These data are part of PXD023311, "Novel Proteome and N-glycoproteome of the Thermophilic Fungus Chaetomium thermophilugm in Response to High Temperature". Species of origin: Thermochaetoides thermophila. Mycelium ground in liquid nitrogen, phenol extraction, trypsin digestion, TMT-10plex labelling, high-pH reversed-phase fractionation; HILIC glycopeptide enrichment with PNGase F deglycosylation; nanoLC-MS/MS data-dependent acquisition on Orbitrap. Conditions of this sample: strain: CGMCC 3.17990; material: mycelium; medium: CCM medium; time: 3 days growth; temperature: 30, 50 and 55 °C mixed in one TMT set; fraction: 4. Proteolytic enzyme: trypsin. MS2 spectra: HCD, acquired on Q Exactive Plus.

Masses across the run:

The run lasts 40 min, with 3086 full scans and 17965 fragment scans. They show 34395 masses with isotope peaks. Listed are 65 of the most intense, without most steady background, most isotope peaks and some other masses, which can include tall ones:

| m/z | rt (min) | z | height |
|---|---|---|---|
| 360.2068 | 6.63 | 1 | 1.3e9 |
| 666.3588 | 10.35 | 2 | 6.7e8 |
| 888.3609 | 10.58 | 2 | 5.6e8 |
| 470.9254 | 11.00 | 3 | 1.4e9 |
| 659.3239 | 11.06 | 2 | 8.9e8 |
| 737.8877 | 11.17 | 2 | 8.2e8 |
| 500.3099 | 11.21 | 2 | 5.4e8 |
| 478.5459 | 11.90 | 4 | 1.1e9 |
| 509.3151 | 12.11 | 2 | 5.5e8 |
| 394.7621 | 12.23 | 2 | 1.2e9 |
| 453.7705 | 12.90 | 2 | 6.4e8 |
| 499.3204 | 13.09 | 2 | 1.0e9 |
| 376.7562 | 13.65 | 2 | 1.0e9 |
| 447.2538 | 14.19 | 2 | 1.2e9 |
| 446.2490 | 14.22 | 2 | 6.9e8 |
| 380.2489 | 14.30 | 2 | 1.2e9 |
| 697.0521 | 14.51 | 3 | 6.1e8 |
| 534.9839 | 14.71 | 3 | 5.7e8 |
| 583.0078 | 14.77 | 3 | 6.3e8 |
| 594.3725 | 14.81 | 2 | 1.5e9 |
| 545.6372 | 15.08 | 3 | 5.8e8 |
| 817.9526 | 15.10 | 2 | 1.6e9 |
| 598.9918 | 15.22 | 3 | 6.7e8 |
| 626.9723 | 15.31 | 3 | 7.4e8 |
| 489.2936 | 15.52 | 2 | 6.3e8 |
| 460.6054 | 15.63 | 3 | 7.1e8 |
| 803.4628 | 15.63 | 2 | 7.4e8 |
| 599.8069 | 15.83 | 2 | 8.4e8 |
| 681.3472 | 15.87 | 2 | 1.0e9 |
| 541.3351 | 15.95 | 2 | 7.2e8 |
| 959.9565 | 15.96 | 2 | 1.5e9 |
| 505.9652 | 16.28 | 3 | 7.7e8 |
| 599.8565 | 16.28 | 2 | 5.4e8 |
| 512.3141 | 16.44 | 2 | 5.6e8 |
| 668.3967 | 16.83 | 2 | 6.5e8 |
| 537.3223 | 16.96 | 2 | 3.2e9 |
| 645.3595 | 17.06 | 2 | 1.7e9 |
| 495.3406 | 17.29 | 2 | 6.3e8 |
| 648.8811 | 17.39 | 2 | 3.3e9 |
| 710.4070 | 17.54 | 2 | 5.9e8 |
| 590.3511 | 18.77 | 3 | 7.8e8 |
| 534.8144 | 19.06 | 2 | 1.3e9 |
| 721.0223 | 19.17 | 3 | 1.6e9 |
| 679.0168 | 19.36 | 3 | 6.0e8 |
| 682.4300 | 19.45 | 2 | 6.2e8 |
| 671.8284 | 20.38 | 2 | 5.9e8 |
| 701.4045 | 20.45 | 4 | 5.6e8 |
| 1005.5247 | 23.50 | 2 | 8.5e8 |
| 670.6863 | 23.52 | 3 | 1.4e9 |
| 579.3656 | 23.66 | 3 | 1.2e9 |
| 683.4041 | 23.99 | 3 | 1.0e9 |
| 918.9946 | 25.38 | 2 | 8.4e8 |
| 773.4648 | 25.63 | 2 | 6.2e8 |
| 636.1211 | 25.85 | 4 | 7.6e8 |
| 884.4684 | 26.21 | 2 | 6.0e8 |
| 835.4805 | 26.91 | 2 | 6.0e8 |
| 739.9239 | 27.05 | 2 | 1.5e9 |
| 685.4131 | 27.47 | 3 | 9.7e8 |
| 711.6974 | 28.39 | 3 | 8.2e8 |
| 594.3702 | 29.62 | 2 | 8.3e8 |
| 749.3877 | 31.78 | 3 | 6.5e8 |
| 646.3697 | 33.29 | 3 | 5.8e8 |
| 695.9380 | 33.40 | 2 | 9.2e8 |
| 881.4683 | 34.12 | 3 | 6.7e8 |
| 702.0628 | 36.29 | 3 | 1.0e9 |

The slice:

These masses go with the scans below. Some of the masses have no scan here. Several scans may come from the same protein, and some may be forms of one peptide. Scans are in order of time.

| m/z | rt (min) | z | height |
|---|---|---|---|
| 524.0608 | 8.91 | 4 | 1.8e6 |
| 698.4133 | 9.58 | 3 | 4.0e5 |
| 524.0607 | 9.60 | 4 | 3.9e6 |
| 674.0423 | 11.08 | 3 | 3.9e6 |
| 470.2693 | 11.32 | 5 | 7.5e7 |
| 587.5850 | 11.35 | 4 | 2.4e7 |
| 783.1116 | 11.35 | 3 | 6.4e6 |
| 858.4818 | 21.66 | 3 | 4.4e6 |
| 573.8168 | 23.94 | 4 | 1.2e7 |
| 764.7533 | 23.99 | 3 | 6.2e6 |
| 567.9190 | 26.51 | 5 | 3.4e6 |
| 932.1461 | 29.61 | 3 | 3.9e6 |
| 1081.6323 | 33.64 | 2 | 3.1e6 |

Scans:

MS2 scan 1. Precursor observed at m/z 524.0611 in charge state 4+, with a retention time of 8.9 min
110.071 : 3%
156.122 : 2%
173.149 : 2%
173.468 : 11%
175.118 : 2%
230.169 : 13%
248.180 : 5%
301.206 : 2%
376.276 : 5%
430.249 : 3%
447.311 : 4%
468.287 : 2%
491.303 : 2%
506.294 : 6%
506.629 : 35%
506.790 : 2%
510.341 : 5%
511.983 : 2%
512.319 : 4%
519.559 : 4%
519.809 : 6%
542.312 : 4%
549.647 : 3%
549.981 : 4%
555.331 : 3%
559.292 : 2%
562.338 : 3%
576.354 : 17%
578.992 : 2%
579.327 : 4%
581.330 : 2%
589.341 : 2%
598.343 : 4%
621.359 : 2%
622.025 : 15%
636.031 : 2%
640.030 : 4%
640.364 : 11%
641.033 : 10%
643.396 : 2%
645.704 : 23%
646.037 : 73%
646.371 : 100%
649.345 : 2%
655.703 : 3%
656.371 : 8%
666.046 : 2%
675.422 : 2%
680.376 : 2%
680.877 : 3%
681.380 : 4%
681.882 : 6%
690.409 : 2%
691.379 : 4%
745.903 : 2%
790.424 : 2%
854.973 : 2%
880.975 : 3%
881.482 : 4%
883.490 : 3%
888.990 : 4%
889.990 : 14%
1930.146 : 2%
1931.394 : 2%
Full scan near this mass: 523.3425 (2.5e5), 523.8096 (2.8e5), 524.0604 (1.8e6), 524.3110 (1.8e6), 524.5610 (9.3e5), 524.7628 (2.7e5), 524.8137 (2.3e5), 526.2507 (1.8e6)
Marked peaks:
m/z 230.169: tag ion
m/z 301.206: b1
m/z 376.276: y1
m/z 430.249: b2
m/z 447.311: y2
m/z 468.287: b6^3
m/z 506.629: b7^3
m/z 512.319: y7^3
m/z 519.559: prec-H2O^4
m/z 519.809: prec-NH3^4
m/z 549.647: b8^3
m/z 549.981: b8^3 M+1
m/z 555.331: y8^3
m/z 559.292: b3
m/z 576.354: y3
m/z 589.341: y6^2
m/z 598.343: y9^3
m/z 691.379: y4
Interpretation: (+229.16)-AEEK(+229.16)K(+229.16)EDEAK(+229.16)
Certainty: 0.95

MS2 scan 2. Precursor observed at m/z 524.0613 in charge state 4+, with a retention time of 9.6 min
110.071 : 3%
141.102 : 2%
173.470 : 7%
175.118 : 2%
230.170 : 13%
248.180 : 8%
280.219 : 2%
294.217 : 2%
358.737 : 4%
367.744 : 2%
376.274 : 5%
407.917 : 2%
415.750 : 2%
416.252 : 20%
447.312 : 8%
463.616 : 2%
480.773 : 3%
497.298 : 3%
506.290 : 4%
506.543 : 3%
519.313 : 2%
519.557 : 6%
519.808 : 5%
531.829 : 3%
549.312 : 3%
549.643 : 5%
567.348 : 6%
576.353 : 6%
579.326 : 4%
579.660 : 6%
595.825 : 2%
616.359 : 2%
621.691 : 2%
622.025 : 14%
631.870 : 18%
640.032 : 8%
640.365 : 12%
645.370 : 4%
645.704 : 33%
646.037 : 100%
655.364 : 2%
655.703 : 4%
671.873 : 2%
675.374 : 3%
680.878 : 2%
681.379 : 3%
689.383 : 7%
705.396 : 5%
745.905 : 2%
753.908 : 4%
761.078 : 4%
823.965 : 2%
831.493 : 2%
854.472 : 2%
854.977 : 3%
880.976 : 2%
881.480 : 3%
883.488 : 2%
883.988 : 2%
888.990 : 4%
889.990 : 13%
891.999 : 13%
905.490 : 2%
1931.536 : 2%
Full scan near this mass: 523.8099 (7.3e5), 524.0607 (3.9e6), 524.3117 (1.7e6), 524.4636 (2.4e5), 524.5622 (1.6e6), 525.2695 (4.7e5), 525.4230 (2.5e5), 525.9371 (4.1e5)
Marked peaks:
m/z 230.170: tag ion
m/z 294.217: b1^2
m/z 358.737: b2^2
m/z 376.274: y1
m/z 416.252: b3^2
m/z 447.312: y2
m/z 463.616: b6^3
m/z 480.773: b4^2
m/z 519.557: prec-H2O^4
m/z 519.808: prec-NH3^4
m/z 531.829: y5^2
m/z 549.643: b8^3
m/z 567.348: y6^2
m/z 576.353: y3
m/z 631.870: y7^2
m/z 689.383: y8^2
m/z 705.396: y4
m/z 753.908: y9^2
m/z 823.965: b8^2
m/z 831.493: b3
Interpretation: (+229.16)-K(+229.16)EDEAK(+229.16)EEAK(+229.16)
Certainty: 0.99

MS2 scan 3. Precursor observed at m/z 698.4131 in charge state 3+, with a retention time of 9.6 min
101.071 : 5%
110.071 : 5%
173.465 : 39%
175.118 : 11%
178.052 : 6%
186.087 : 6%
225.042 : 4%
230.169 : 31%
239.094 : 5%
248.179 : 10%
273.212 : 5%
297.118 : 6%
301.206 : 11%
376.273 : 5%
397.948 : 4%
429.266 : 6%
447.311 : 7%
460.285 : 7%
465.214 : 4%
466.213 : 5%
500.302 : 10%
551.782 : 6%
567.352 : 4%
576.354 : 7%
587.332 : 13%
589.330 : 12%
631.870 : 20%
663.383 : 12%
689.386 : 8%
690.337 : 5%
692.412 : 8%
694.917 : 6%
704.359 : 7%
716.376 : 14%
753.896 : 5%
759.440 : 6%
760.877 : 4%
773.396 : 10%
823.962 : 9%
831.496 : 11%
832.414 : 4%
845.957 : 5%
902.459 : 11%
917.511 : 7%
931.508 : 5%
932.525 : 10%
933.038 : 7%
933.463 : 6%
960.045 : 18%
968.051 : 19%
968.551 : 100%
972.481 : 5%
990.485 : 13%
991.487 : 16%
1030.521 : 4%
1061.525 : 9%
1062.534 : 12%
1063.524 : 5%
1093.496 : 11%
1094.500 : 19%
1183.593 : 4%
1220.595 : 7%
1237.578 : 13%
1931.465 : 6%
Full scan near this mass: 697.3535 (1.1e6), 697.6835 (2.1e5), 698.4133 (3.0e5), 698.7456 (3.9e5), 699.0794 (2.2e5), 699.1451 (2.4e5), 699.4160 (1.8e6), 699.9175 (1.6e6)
The same neutral mass as scan 2, in a different charge state and at about the same time. The peaks in common include scan 2's b3, b8^2, y1, y2, y3, y6^2, y7^2 and y8^2.
Marked peaks:
m/z 230.169: tag ion
m/z 376.273: y1
m/z 447.311: y2
m/z 567.352: y6^2
m/z 576.354: y3
m/z 631.870: y7^2
m/z 689.386: y8^2
m/z 692.412: prec-H2O^3
m/z 694.917: b6^2
m/z 759.440: b7^2
m/z 823.962: b8^2
m/z 831.496: b3
Interpretation: (+229.16)-K(+229.16)EDEAK(+229.16)EEAK(+229.16)
Certainty: 0.90
Further peaks fit a co-eluting peptide: (+229.16)-AQASEGQQAGTQNEALTR, charge 3, m/z 697.02; its peaks: y1 175.118, b2 429.266, y4 460.285, b3 500.302, b4 587.332, y5 589.330, b5 716.376, b6 773.396

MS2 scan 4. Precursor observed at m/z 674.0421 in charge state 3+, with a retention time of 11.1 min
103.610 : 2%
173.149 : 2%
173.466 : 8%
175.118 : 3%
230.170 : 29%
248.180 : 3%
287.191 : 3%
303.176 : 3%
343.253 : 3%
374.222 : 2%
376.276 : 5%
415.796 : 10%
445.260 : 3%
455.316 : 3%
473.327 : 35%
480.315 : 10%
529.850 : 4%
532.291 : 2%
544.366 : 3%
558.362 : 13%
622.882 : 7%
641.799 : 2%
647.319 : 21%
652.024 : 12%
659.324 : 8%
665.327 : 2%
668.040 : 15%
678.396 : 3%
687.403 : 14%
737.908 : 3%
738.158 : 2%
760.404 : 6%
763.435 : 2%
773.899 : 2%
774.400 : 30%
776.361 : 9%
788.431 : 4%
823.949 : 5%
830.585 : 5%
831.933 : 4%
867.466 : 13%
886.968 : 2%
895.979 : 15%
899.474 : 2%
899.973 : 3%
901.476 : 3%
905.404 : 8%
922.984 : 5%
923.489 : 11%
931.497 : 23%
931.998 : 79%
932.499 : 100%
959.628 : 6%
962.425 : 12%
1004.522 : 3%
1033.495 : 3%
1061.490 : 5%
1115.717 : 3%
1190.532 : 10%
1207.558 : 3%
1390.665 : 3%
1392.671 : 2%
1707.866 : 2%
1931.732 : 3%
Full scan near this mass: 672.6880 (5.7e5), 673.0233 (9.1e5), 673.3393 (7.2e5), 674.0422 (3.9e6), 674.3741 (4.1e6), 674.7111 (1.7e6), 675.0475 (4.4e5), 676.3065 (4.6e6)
Marked peaks:
m/z 230.170: tag ion
m/z 287.191: b1
m/z 374.222: b2
m/z 376.276: y1
m/z 415.796: y3^2
m/z 445.260: b3
m/z 455.316: y2-H2O
m/z 473.327: y2
m/z 480.315: y4^2
m/z 529.850: y5^2
m/z 532.291: b4
m/z 558.362: y6^2
m/z 622.882: y7^2
m/z 647.319: b5
m/z 668.040: prec-H2O^3
m/z 678.396: y8-H2O^2
m/z 687.403: y8^2
m/z 774.400: b11^2
m/z 776.361: b6
m/z 788.431: y10^2
m/z 823.949: y11^2
m/z 830.585: y3
m/z 867.466: y12^2
m/z 905.404: b7
m/z 959.628: y4
m/z 962.425: b8
m/z 1033.495: a9
m/z 1061.490: b9
m/z 1115.717: y6
m/z 1190.532: b10
Interpretation: (+229.16)-GSASDEEGVEK(+229.16)PK(+229.16)
Certainty: 0.99

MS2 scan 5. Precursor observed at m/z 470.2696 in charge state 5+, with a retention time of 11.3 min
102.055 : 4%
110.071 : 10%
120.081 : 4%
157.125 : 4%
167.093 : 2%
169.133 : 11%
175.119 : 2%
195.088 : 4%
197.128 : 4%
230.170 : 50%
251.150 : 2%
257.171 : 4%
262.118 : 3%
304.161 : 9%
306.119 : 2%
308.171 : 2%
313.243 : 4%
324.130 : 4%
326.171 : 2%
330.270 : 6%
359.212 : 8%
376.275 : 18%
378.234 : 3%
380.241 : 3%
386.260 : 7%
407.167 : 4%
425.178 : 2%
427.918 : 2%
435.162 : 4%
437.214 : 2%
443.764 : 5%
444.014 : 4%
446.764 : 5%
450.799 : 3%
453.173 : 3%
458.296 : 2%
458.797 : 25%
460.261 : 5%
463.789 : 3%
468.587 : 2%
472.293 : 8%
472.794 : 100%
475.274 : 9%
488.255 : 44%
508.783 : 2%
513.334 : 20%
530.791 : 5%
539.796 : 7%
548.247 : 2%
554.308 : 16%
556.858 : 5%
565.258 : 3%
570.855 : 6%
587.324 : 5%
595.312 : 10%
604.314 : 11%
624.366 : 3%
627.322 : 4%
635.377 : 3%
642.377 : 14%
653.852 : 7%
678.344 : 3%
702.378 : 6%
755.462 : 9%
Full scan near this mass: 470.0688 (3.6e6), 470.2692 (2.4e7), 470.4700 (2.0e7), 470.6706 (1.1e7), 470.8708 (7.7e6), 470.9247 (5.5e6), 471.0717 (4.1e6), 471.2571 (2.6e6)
Marked peaks:
m/z 102.055: immonium E
m/z 110.071: immonium H
m/z 167.093: int(GH-CO)
m/z 169.133: int(PV-CO)
m/z 195.088: int(GH)
m/z 197.128: int(PV)
m/z 230.170: tag ion
m/z 251.150: int(HL)
m/z 257.171: y2^2
m/z 306.119: int(EGH-H2O)
m/z 308.171: int(GHL)
m/z 324.130: int(EGH)
m/z 326.171: int(PVE)
m/z 359.212: b1
m/z 376.275: y1
m/z 378.234: y4^2
m/z 437.214: int(EGHL)
m/z 446.764: y5^2
m/z 453.173: int(EEGH)
m/z 460.261: a2
m/z 463.789: b4-H2O^2
m/z 468.587: y10^3
m/z 472.794: b4^2
m/z 475.274: y6^2
m/z 488.255: b2
m/z 513.334: y2
m/z 530.791: y7-H2O^2
m/z 539.796: y7^2
m/z 570.855: b6^2
m/z 587.324: b3
m/z 595.312: y8-H2O^2
m/z 604.314: y8^2
m/z 624.366: y3-H2O
m/z 635.377: b7^2
m/z 642.377: y3
m/z 653.852: y9^2
m/z 702.378: y10^2
m/z 755.462: y4
Interpretation: (+229.16)-EEVK(+229.16)PVEEGHLEHK(+229.16)
Certainty: 0.99

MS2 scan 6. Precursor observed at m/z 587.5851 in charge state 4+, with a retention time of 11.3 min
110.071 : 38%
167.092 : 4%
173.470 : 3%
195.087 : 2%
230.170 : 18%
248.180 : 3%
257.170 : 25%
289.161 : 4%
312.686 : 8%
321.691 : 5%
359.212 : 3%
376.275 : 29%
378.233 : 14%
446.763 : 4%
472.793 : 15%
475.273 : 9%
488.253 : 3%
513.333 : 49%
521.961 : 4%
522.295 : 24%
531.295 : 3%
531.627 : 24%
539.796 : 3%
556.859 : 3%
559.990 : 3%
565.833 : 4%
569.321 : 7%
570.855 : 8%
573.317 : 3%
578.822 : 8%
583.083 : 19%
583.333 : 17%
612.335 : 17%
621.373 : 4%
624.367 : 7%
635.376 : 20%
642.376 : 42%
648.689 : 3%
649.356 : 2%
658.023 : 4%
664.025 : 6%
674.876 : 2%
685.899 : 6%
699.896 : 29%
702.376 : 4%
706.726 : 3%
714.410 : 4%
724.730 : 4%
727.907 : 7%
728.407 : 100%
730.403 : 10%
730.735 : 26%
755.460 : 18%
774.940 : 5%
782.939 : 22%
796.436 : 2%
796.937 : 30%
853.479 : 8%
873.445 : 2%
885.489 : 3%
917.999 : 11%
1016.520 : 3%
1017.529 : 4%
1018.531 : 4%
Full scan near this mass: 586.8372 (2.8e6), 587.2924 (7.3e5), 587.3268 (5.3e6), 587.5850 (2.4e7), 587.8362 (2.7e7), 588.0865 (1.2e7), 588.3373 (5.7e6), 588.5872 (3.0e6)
The same neutral mass as scan 5, in a different charge state and at about the same time. The peaks in common include scan 5's y2^2, y3, y4, y4^2, y5^2, y6^2, y7^2 and y10^2.
Marked peaks:
m/z 110.071: immonium H
m/z 167.092: int(GH-CO)
m/z 195.087: int(GH)
m/z 230.170: tag ion
m/z 257.170: y2^2
m/z 312.686: y3-H2O^2
m/z 321.691: y3^2
m/z 359.212: b1
m/z 376.275: y1
m/z 378.233: y4^2
m/z 446.763: y5^2
m/z 472.793: b4^2
m/z 475.273: y6^2
m/z 488.253: b2
m/z 513.333: y2
m/z 531.627: b10^3
m/z 539.796: y7^2
m/z 569.321: b11^3
m/z 570.855: b6^2
m/z 583.083: prec-H2O^4
m/z 583.333: prec-NH3^4
m/z 612.335: b12^3
m/z 624.367: y3-H2O
m/z 635.376: b7^2
m/z 642.376: y3
m/z 658.023: b13^3
m/z 699.896: b8^2
m/z 702.376: y10^2
m/z 728.407: b9^2
m/z 755.460: y4
m/z 796.937: b10^2
m/z 853.479: b11^2
m/z 917.999: b12^2
Interpretation: (+229.16)-EEVK(+229.16)PVEEGHLEHK(+229.16)
Certainty: 0.99

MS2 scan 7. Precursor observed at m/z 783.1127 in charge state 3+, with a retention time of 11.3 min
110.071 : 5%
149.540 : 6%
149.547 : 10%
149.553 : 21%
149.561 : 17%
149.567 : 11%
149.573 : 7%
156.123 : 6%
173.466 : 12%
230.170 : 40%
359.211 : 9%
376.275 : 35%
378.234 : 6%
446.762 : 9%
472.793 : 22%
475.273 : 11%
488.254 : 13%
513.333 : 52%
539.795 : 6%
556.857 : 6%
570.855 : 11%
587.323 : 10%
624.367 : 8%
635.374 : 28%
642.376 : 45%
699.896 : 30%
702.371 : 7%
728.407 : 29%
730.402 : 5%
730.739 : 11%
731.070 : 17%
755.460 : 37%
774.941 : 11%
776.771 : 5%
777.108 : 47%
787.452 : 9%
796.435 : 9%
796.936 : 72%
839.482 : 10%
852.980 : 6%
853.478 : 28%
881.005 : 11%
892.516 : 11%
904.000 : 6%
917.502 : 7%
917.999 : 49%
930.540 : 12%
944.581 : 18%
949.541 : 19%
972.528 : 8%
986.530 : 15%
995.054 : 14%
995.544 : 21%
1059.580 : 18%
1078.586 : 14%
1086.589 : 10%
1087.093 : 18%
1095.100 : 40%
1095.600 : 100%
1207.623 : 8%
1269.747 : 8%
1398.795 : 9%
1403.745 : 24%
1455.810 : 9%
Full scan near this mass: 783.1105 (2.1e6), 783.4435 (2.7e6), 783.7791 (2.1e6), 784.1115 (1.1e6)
The same neutral mass as scan 5, in a different charge state and at about the same time. Recurring here: that scan's y2, y3, y4, y4^2, y5^2, y6^2, y7^2 and y10^2.
Marked peaks:
m/z 110.071: immonium H
m/z 230.170: tag ion
m/z 359.211: b1
m/z 376.275: y1
m/z 378.234: y4^2
m/z 446.762: y5^2
m/z 472.793: b4^2
m/z 475.273: y6^2
m/z 488.254: b2
m/z 513.333: y2
m/z 539.795: y7^2
m/z 570.855: b6^2
m/z 587.323: b3
m/z 624.367: y3-H2O
m/z 635.374: b7^2
m/z 642.376: y3
m/z 699.896: b8^2
m/z 702.371: y10^2
m/z 728.407: b9^2
m/z 755.460: y4
m/z 777.108: prec-H2O^3
m/z 796.936: b10^2
m/z 853.478: b11^2
m/z 881.005: y11^2
m/z 892.516: y5
m/z 917.999: b12^2
m/z 930.540: y12^2
m/z 944.581: b4
m/z 949.541: y6
m/z 986.530: b13^2
m/z 995.054: y13^2
m/z 1078.586: y7
m/z 1207.623: y8
m/z 1269.747: b7
m/z 1398.795: b8
m/z 1403.745: y10
m/z 1455.810: b9
Interpretation: (+229.16)-EEVK(+229.16)PVEEGHLEHK(+229.16)
Certainty: 0.99

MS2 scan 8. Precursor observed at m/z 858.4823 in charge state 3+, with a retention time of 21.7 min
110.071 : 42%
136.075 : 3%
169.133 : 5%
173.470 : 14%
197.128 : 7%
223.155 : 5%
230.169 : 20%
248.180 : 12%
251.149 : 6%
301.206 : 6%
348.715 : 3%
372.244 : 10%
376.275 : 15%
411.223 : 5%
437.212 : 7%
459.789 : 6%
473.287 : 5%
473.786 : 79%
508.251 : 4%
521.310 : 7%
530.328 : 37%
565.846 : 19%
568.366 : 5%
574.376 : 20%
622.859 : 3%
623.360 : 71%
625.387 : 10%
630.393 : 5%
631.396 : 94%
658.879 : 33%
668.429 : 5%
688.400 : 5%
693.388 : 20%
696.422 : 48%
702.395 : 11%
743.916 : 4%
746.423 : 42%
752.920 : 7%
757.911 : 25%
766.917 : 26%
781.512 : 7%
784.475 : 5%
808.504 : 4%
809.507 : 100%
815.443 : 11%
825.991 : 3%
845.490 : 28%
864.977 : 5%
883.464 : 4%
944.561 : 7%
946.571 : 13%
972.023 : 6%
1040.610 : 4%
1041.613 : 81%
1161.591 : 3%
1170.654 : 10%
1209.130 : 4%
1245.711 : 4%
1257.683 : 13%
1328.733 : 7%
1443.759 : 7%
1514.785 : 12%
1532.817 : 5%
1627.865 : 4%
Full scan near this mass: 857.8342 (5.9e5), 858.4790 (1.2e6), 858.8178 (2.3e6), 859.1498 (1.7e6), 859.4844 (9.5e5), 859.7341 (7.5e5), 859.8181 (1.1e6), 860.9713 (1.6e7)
Marked peaks:
m/z 110.071: immonium H
m/z 169.133: int(PV-CO)
m/z 197.128: int(PV)
m/z 223.155: int(IH-CO)
m/z 230.169: tag ion
m/z 251.149: int(IH)
m/z 301.206: b1
m/z 372.244: b2
m/z 376.275: y1
m/z 411.223: int(PVVD)
m/z 437.212: int(HLAD)
m/z 473.786: b8^2
m/z 521.310: y8^2
m/z 530.328: b9^2
m/z 565.846: b10^2
m/z 568.366: b4
m/z 574.376: y3
m/z 623.360: b11^2
m/z 625.387: b5
m/z 631.396: y4
m/z 658.879: b12^2
m/z 668.429: a6
m/z 693.388: b13-H2O^2
m/z 696.422: b6
m/z 702.395: b13^2
m/z 746.423: y5
m/z 766.917: b14^2
m/z 781.512: a7
m/z 809.507: b7
m/z 815.443: b15^2
m/z 845.490: y6
m/z 864.977: b16^2
m/z 944.561: y7
m/z 946.571: b8
m/z 972.023: b18^2
m/z 1041.613: y8
m/z 1170.654: y9
m/z 1245.711: b11
m/z 1257.683: y10
m/z 1328.733: y11
m/z 1443.759: y12
m/z 1514.785: y13
m/z 1532.817: b14
m/z 1627.865: y14
Interpretation: (+229.16)-AAPVGAIHLADASEPVVDGPTK(+229.16)
Certainty: 0.99

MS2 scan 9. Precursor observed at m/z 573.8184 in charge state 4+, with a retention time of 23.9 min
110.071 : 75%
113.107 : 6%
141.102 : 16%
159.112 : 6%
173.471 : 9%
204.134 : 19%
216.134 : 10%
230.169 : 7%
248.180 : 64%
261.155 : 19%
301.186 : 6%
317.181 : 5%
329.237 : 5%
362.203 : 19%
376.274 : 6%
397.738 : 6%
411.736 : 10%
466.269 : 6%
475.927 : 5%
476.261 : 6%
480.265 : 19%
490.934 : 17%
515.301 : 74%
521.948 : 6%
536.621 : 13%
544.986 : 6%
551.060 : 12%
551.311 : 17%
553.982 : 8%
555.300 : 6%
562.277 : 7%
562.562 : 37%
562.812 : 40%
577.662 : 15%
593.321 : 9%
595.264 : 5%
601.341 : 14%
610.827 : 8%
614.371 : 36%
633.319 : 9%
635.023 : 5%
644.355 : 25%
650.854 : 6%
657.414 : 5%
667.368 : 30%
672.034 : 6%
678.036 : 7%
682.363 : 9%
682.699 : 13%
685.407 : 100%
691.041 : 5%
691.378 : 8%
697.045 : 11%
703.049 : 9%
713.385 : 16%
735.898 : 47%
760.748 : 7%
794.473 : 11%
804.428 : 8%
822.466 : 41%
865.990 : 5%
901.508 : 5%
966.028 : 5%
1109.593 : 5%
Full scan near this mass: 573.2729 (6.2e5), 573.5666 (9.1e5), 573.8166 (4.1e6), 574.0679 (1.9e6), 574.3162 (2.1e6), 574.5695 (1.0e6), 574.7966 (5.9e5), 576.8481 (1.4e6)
Marked peaks:
m/z 110.071: immonium H
m/z 230.169: tag ion
m/z 329.237: b1
m/z 376.274: y1
m/z 411.736: b6^2
m/z 480.265: b7^2
m/z 490.934: y11^3
m/z 515.301: b3
m/z 536.621: y12^3
m/z 593.321: y14^3
m/z 610.827: y9^2
m/z 614.371: b4
m/z 657.414: a5
m/z 667.368: y10^2
m/z 685.407: b5
m/z 735.898: y11^2
m/z 794.473: a6
m/z 804.428: y12^2
m/z 822.466: b6
Interpretation: (+229.16)-VADVAHHITAWAAE(+57.02)TGK(+229.16)
Certainty: 0.60

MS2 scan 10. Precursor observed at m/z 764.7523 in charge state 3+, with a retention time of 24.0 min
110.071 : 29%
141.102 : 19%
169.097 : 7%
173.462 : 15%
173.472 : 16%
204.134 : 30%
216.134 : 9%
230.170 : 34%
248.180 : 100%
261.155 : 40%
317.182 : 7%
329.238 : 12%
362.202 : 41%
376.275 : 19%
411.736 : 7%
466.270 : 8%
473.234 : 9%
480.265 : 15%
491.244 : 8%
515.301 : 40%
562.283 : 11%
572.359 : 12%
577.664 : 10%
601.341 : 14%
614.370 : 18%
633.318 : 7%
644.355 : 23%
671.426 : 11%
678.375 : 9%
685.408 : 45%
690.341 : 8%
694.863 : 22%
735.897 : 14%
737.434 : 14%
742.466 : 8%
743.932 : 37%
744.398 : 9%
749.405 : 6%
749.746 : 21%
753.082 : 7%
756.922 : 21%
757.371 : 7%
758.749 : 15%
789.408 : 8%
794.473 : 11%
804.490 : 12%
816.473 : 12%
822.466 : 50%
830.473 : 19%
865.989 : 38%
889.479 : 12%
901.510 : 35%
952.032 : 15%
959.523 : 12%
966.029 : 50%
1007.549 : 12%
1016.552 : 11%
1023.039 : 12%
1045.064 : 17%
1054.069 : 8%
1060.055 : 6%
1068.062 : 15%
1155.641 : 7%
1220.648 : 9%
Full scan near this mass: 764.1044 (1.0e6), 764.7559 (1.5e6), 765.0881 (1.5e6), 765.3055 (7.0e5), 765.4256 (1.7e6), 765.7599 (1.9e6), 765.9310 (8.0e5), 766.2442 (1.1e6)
Marked peaks:
m/z 110.071: immonium H
m/z 230.170: tag ion
m/z 329.238: b1
m/z 376.275: y1
m/z 411.736: b6^2
m/z 480.265: b7^2
m/z 515.301: b3
m/z 614.370: b4
m/z 685.408: b5
m/z 735.897: y11^2
m/z 758.749: prec-H2O^3
m/z 794.473: a6
m/z 822.466: b6
m/z 889.479: y14^2
m/z 959.523: b7
m/z 1155.641: b9-H2O
m/z 1220.648: y9
Interpretation: (+229.16)-VADVAHHITAWAAE(+57.02)TGK(+229.16)
Certainty: 0.50

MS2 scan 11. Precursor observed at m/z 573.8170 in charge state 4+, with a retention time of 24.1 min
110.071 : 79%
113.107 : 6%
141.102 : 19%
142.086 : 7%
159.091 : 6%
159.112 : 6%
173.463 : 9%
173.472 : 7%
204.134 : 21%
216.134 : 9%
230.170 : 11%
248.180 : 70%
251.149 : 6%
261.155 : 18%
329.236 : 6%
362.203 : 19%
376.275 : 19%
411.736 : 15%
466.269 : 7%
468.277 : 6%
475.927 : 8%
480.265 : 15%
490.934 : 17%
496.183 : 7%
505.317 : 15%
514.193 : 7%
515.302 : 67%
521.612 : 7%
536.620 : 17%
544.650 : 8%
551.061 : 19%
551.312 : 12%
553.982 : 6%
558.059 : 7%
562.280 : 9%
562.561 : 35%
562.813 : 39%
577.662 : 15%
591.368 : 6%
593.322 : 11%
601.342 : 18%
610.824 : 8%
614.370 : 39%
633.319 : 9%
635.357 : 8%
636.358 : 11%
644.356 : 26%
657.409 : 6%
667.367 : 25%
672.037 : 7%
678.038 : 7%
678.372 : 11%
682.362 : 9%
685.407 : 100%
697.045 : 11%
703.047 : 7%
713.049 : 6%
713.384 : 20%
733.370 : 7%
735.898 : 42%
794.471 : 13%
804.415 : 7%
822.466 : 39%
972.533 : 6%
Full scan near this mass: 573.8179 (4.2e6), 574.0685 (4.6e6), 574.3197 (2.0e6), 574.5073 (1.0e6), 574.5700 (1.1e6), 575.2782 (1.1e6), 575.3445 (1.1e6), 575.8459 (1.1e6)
Marked peaks:
m/z 110.071: immonium H
m/z 159.091: immonium W
m/z 230.170: tag ion
m/z 251.149: int(HI)
m/z 329.236: b1
m/z 376.275: y1
m/z 411.736: b6^2
m/z 480.265: b7^2
m/z 490.934: y11^3
m/z 515.302: b3
m/z 536.620: y12^3
m/z 593.322: y14^3
m/z 610.824: y9^2
m/z 614.370: b4
m/z 657.409: a5
m/z 667.367: y10^2
m/z 685.407: b5
m/z 735.898: y11^2
m/z 794.471: a6
m/z 822.466: b6
Interpretation: (+229.16)-VADVAHHITAWAAE(+57.02)TGK(+229.16)
Certainty: 0.45

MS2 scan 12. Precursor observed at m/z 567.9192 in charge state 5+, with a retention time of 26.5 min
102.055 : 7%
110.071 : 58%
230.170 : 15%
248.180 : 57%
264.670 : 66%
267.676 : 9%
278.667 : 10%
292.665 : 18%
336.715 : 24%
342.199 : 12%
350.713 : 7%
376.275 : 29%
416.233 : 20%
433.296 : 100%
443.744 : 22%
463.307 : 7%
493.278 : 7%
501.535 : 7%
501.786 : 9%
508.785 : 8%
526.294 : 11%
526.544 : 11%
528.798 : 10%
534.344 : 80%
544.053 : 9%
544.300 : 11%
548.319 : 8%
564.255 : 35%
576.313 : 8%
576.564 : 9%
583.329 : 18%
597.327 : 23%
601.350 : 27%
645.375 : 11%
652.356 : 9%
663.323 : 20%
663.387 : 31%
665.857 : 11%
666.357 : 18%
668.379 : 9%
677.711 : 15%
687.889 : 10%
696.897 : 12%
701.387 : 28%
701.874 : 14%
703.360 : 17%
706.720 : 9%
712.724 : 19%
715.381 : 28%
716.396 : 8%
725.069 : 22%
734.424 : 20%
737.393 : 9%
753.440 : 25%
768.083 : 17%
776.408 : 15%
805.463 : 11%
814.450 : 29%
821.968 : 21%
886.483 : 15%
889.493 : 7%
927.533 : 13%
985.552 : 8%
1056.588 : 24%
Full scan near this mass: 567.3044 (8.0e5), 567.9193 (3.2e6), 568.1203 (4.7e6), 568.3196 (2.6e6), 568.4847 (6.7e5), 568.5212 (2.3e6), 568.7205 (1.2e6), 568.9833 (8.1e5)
Marked peaks:
m/z 102.055: immonium E
m/z 110.071: immonium H
m/z 230.170: tag ion
m/z 267.676: y3^2
m/z 376.275: y1
m/z 416.233: b2
m/z 433.296: y2
m/z 534.344: y3
m/z 645.375: y4-H2O
m/z 663.387: y4
m/z 677.711: b14^3
m/z 701.387: b15^3
m/z 725.069: b16^3
m/z 734.424: y5
m/z 768.083: b17^3
m/z 805.463: y6
Interpretation: (+229.16)-ADK(+229.16)VADVAH(+57.02)HITAWAAETGK(+229.16)
Certainty: 0.15
Other candidates: (+229.16)-ADK(+229.16)VADVAHH(+57.02)ITAWAAETGK(+229.16) (confidence 0.15)
These differ only in where the modification sits.

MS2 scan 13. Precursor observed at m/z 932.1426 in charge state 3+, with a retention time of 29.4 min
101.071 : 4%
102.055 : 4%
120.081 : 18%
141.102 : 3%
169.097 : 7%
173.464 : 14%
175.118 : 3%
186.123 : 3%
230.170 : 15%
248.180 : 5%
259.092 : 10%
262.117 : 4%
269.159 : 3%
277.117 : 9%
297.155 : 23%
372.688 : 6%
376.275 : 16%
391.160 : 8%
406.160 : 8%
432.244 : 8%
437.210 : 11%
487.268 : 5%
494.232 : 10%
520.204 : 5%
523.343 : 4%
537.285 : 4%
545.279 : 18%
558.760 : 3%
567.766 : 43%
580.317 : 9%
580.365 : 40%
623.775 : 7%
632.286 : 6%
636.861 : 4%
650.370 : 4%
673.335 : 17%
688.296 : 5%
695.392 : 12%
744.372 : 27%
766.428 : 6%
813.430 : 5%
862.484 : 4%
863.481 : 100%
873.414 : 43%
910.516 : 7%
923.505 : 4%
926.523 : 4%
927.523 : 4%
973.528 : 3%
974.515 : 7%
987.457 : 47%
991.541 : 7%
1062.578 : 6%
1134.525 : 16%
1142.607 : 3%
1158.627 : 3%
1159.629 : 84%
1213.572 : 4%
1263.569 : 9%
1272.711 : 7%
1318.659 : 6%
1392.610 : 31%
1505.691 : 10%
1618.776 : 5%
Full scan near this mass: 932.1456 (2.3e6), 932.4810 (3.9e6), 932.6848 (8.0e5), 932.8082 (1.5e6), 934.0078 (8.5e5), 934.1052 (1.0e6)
Marked peaks: nothing assigned
Interpretation: unassigned

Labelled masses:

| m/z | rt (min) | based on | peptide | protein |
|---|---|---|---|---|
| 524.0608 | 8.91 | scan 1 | (+229.16)-AEEK(+229.16)K(+229.16)EDEAK(+229.16) | Meiotic expression up-regulated protein 6 PH domain-containing protein (G0SHV9) |
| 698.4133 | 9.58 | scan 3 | (+229.16)-K(+229.16)EDEAK(+229.16)EEAK(+229.16) | Meiotic expression up-regulated protein 6 PH domain-containing protein (G0SHV9) |
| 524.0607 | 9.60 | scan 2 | (+229.16)-K(+229.16)EDEAK(+229.16)EEAK(+229.16) | Meiotic expression up-regulated protein 6 PH domain-containing protein (G0SHV9) |
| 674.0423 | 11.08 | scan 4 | (+229.16)-GSASDEEGVEK(+229.16)PK(+229.16) | Meiotic expression up-regulated protein 6 PH domain-containing protein (G0SHV9) |
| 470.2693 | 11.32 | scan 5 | (+229.16)-EEVK(+229.16)PVEEGHLEHK(+229.16) | Meiotic expression up-regulated protein 6 PH domain-containing protein (G0SHV9) |
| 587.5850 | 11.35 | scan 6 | (+229.16)-EEVK(+229.16)PVEEGHLEHK(+229.16) | Meiotic expression up-regulated protein 6 PH domain-containing protein (G0SHV9) |
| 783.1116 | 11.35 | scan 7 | (+229.16)-EEVK(+229.16)PVEEGHLEHK(+229.16) | Meiotic expression up-regulated protein 6 PH domain-containing protein (G0SHV9) |
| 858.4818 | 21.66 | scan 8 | (+229.16)-AAPVGAIHLADASEPVVDGPTK(+229.16) | Meiotic expression up-regulated protein 6 PH domain-containing protein (G0SHV9) |
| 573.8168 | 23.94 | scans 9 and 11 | (+229.16)-VADVAHHITAWAAE(+57.02)TGK(+229.16) (uncertain) | Meiotic expression up-regulated protein 6 PH domain-containing protein (G0SHV9), if the peptide is right |
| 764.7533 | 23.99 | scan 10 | (+229.16)-VADVAHHITAWAAE(+57.02)TGK(+229.16) (uncertain) | Meiotic expression up-regulated protein 6 PH domain-containing protein (G0SHV9), if the peptide is right |
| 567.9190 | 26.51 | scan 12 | (+229.16)-ADK(+229.16)VADVAH(+57.02)HITAWAAETGK(+229.16) (only a guess) | Meiotic expression up-regulated protein 6 PH domain-containing protein (G0SHV9), if the peptide is right |
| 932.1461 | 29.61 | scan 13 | not assigned | - |
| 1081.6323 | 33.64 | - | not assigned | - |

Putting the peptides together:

- Scans 1, 2, 3, 4, 5, 6, 7 and 8: 5 peptides of Meiotic expression up-regulated protein 6 PH domain-containing protein (CTHT_0073550, G0SHV9, Chaetomium thermophilum). These scans cover residues 71-84, 146-167, 272-281, 354-363 and 479-491 of its 578 residues. Scans 9, 10, 11 and 12 may belong here too.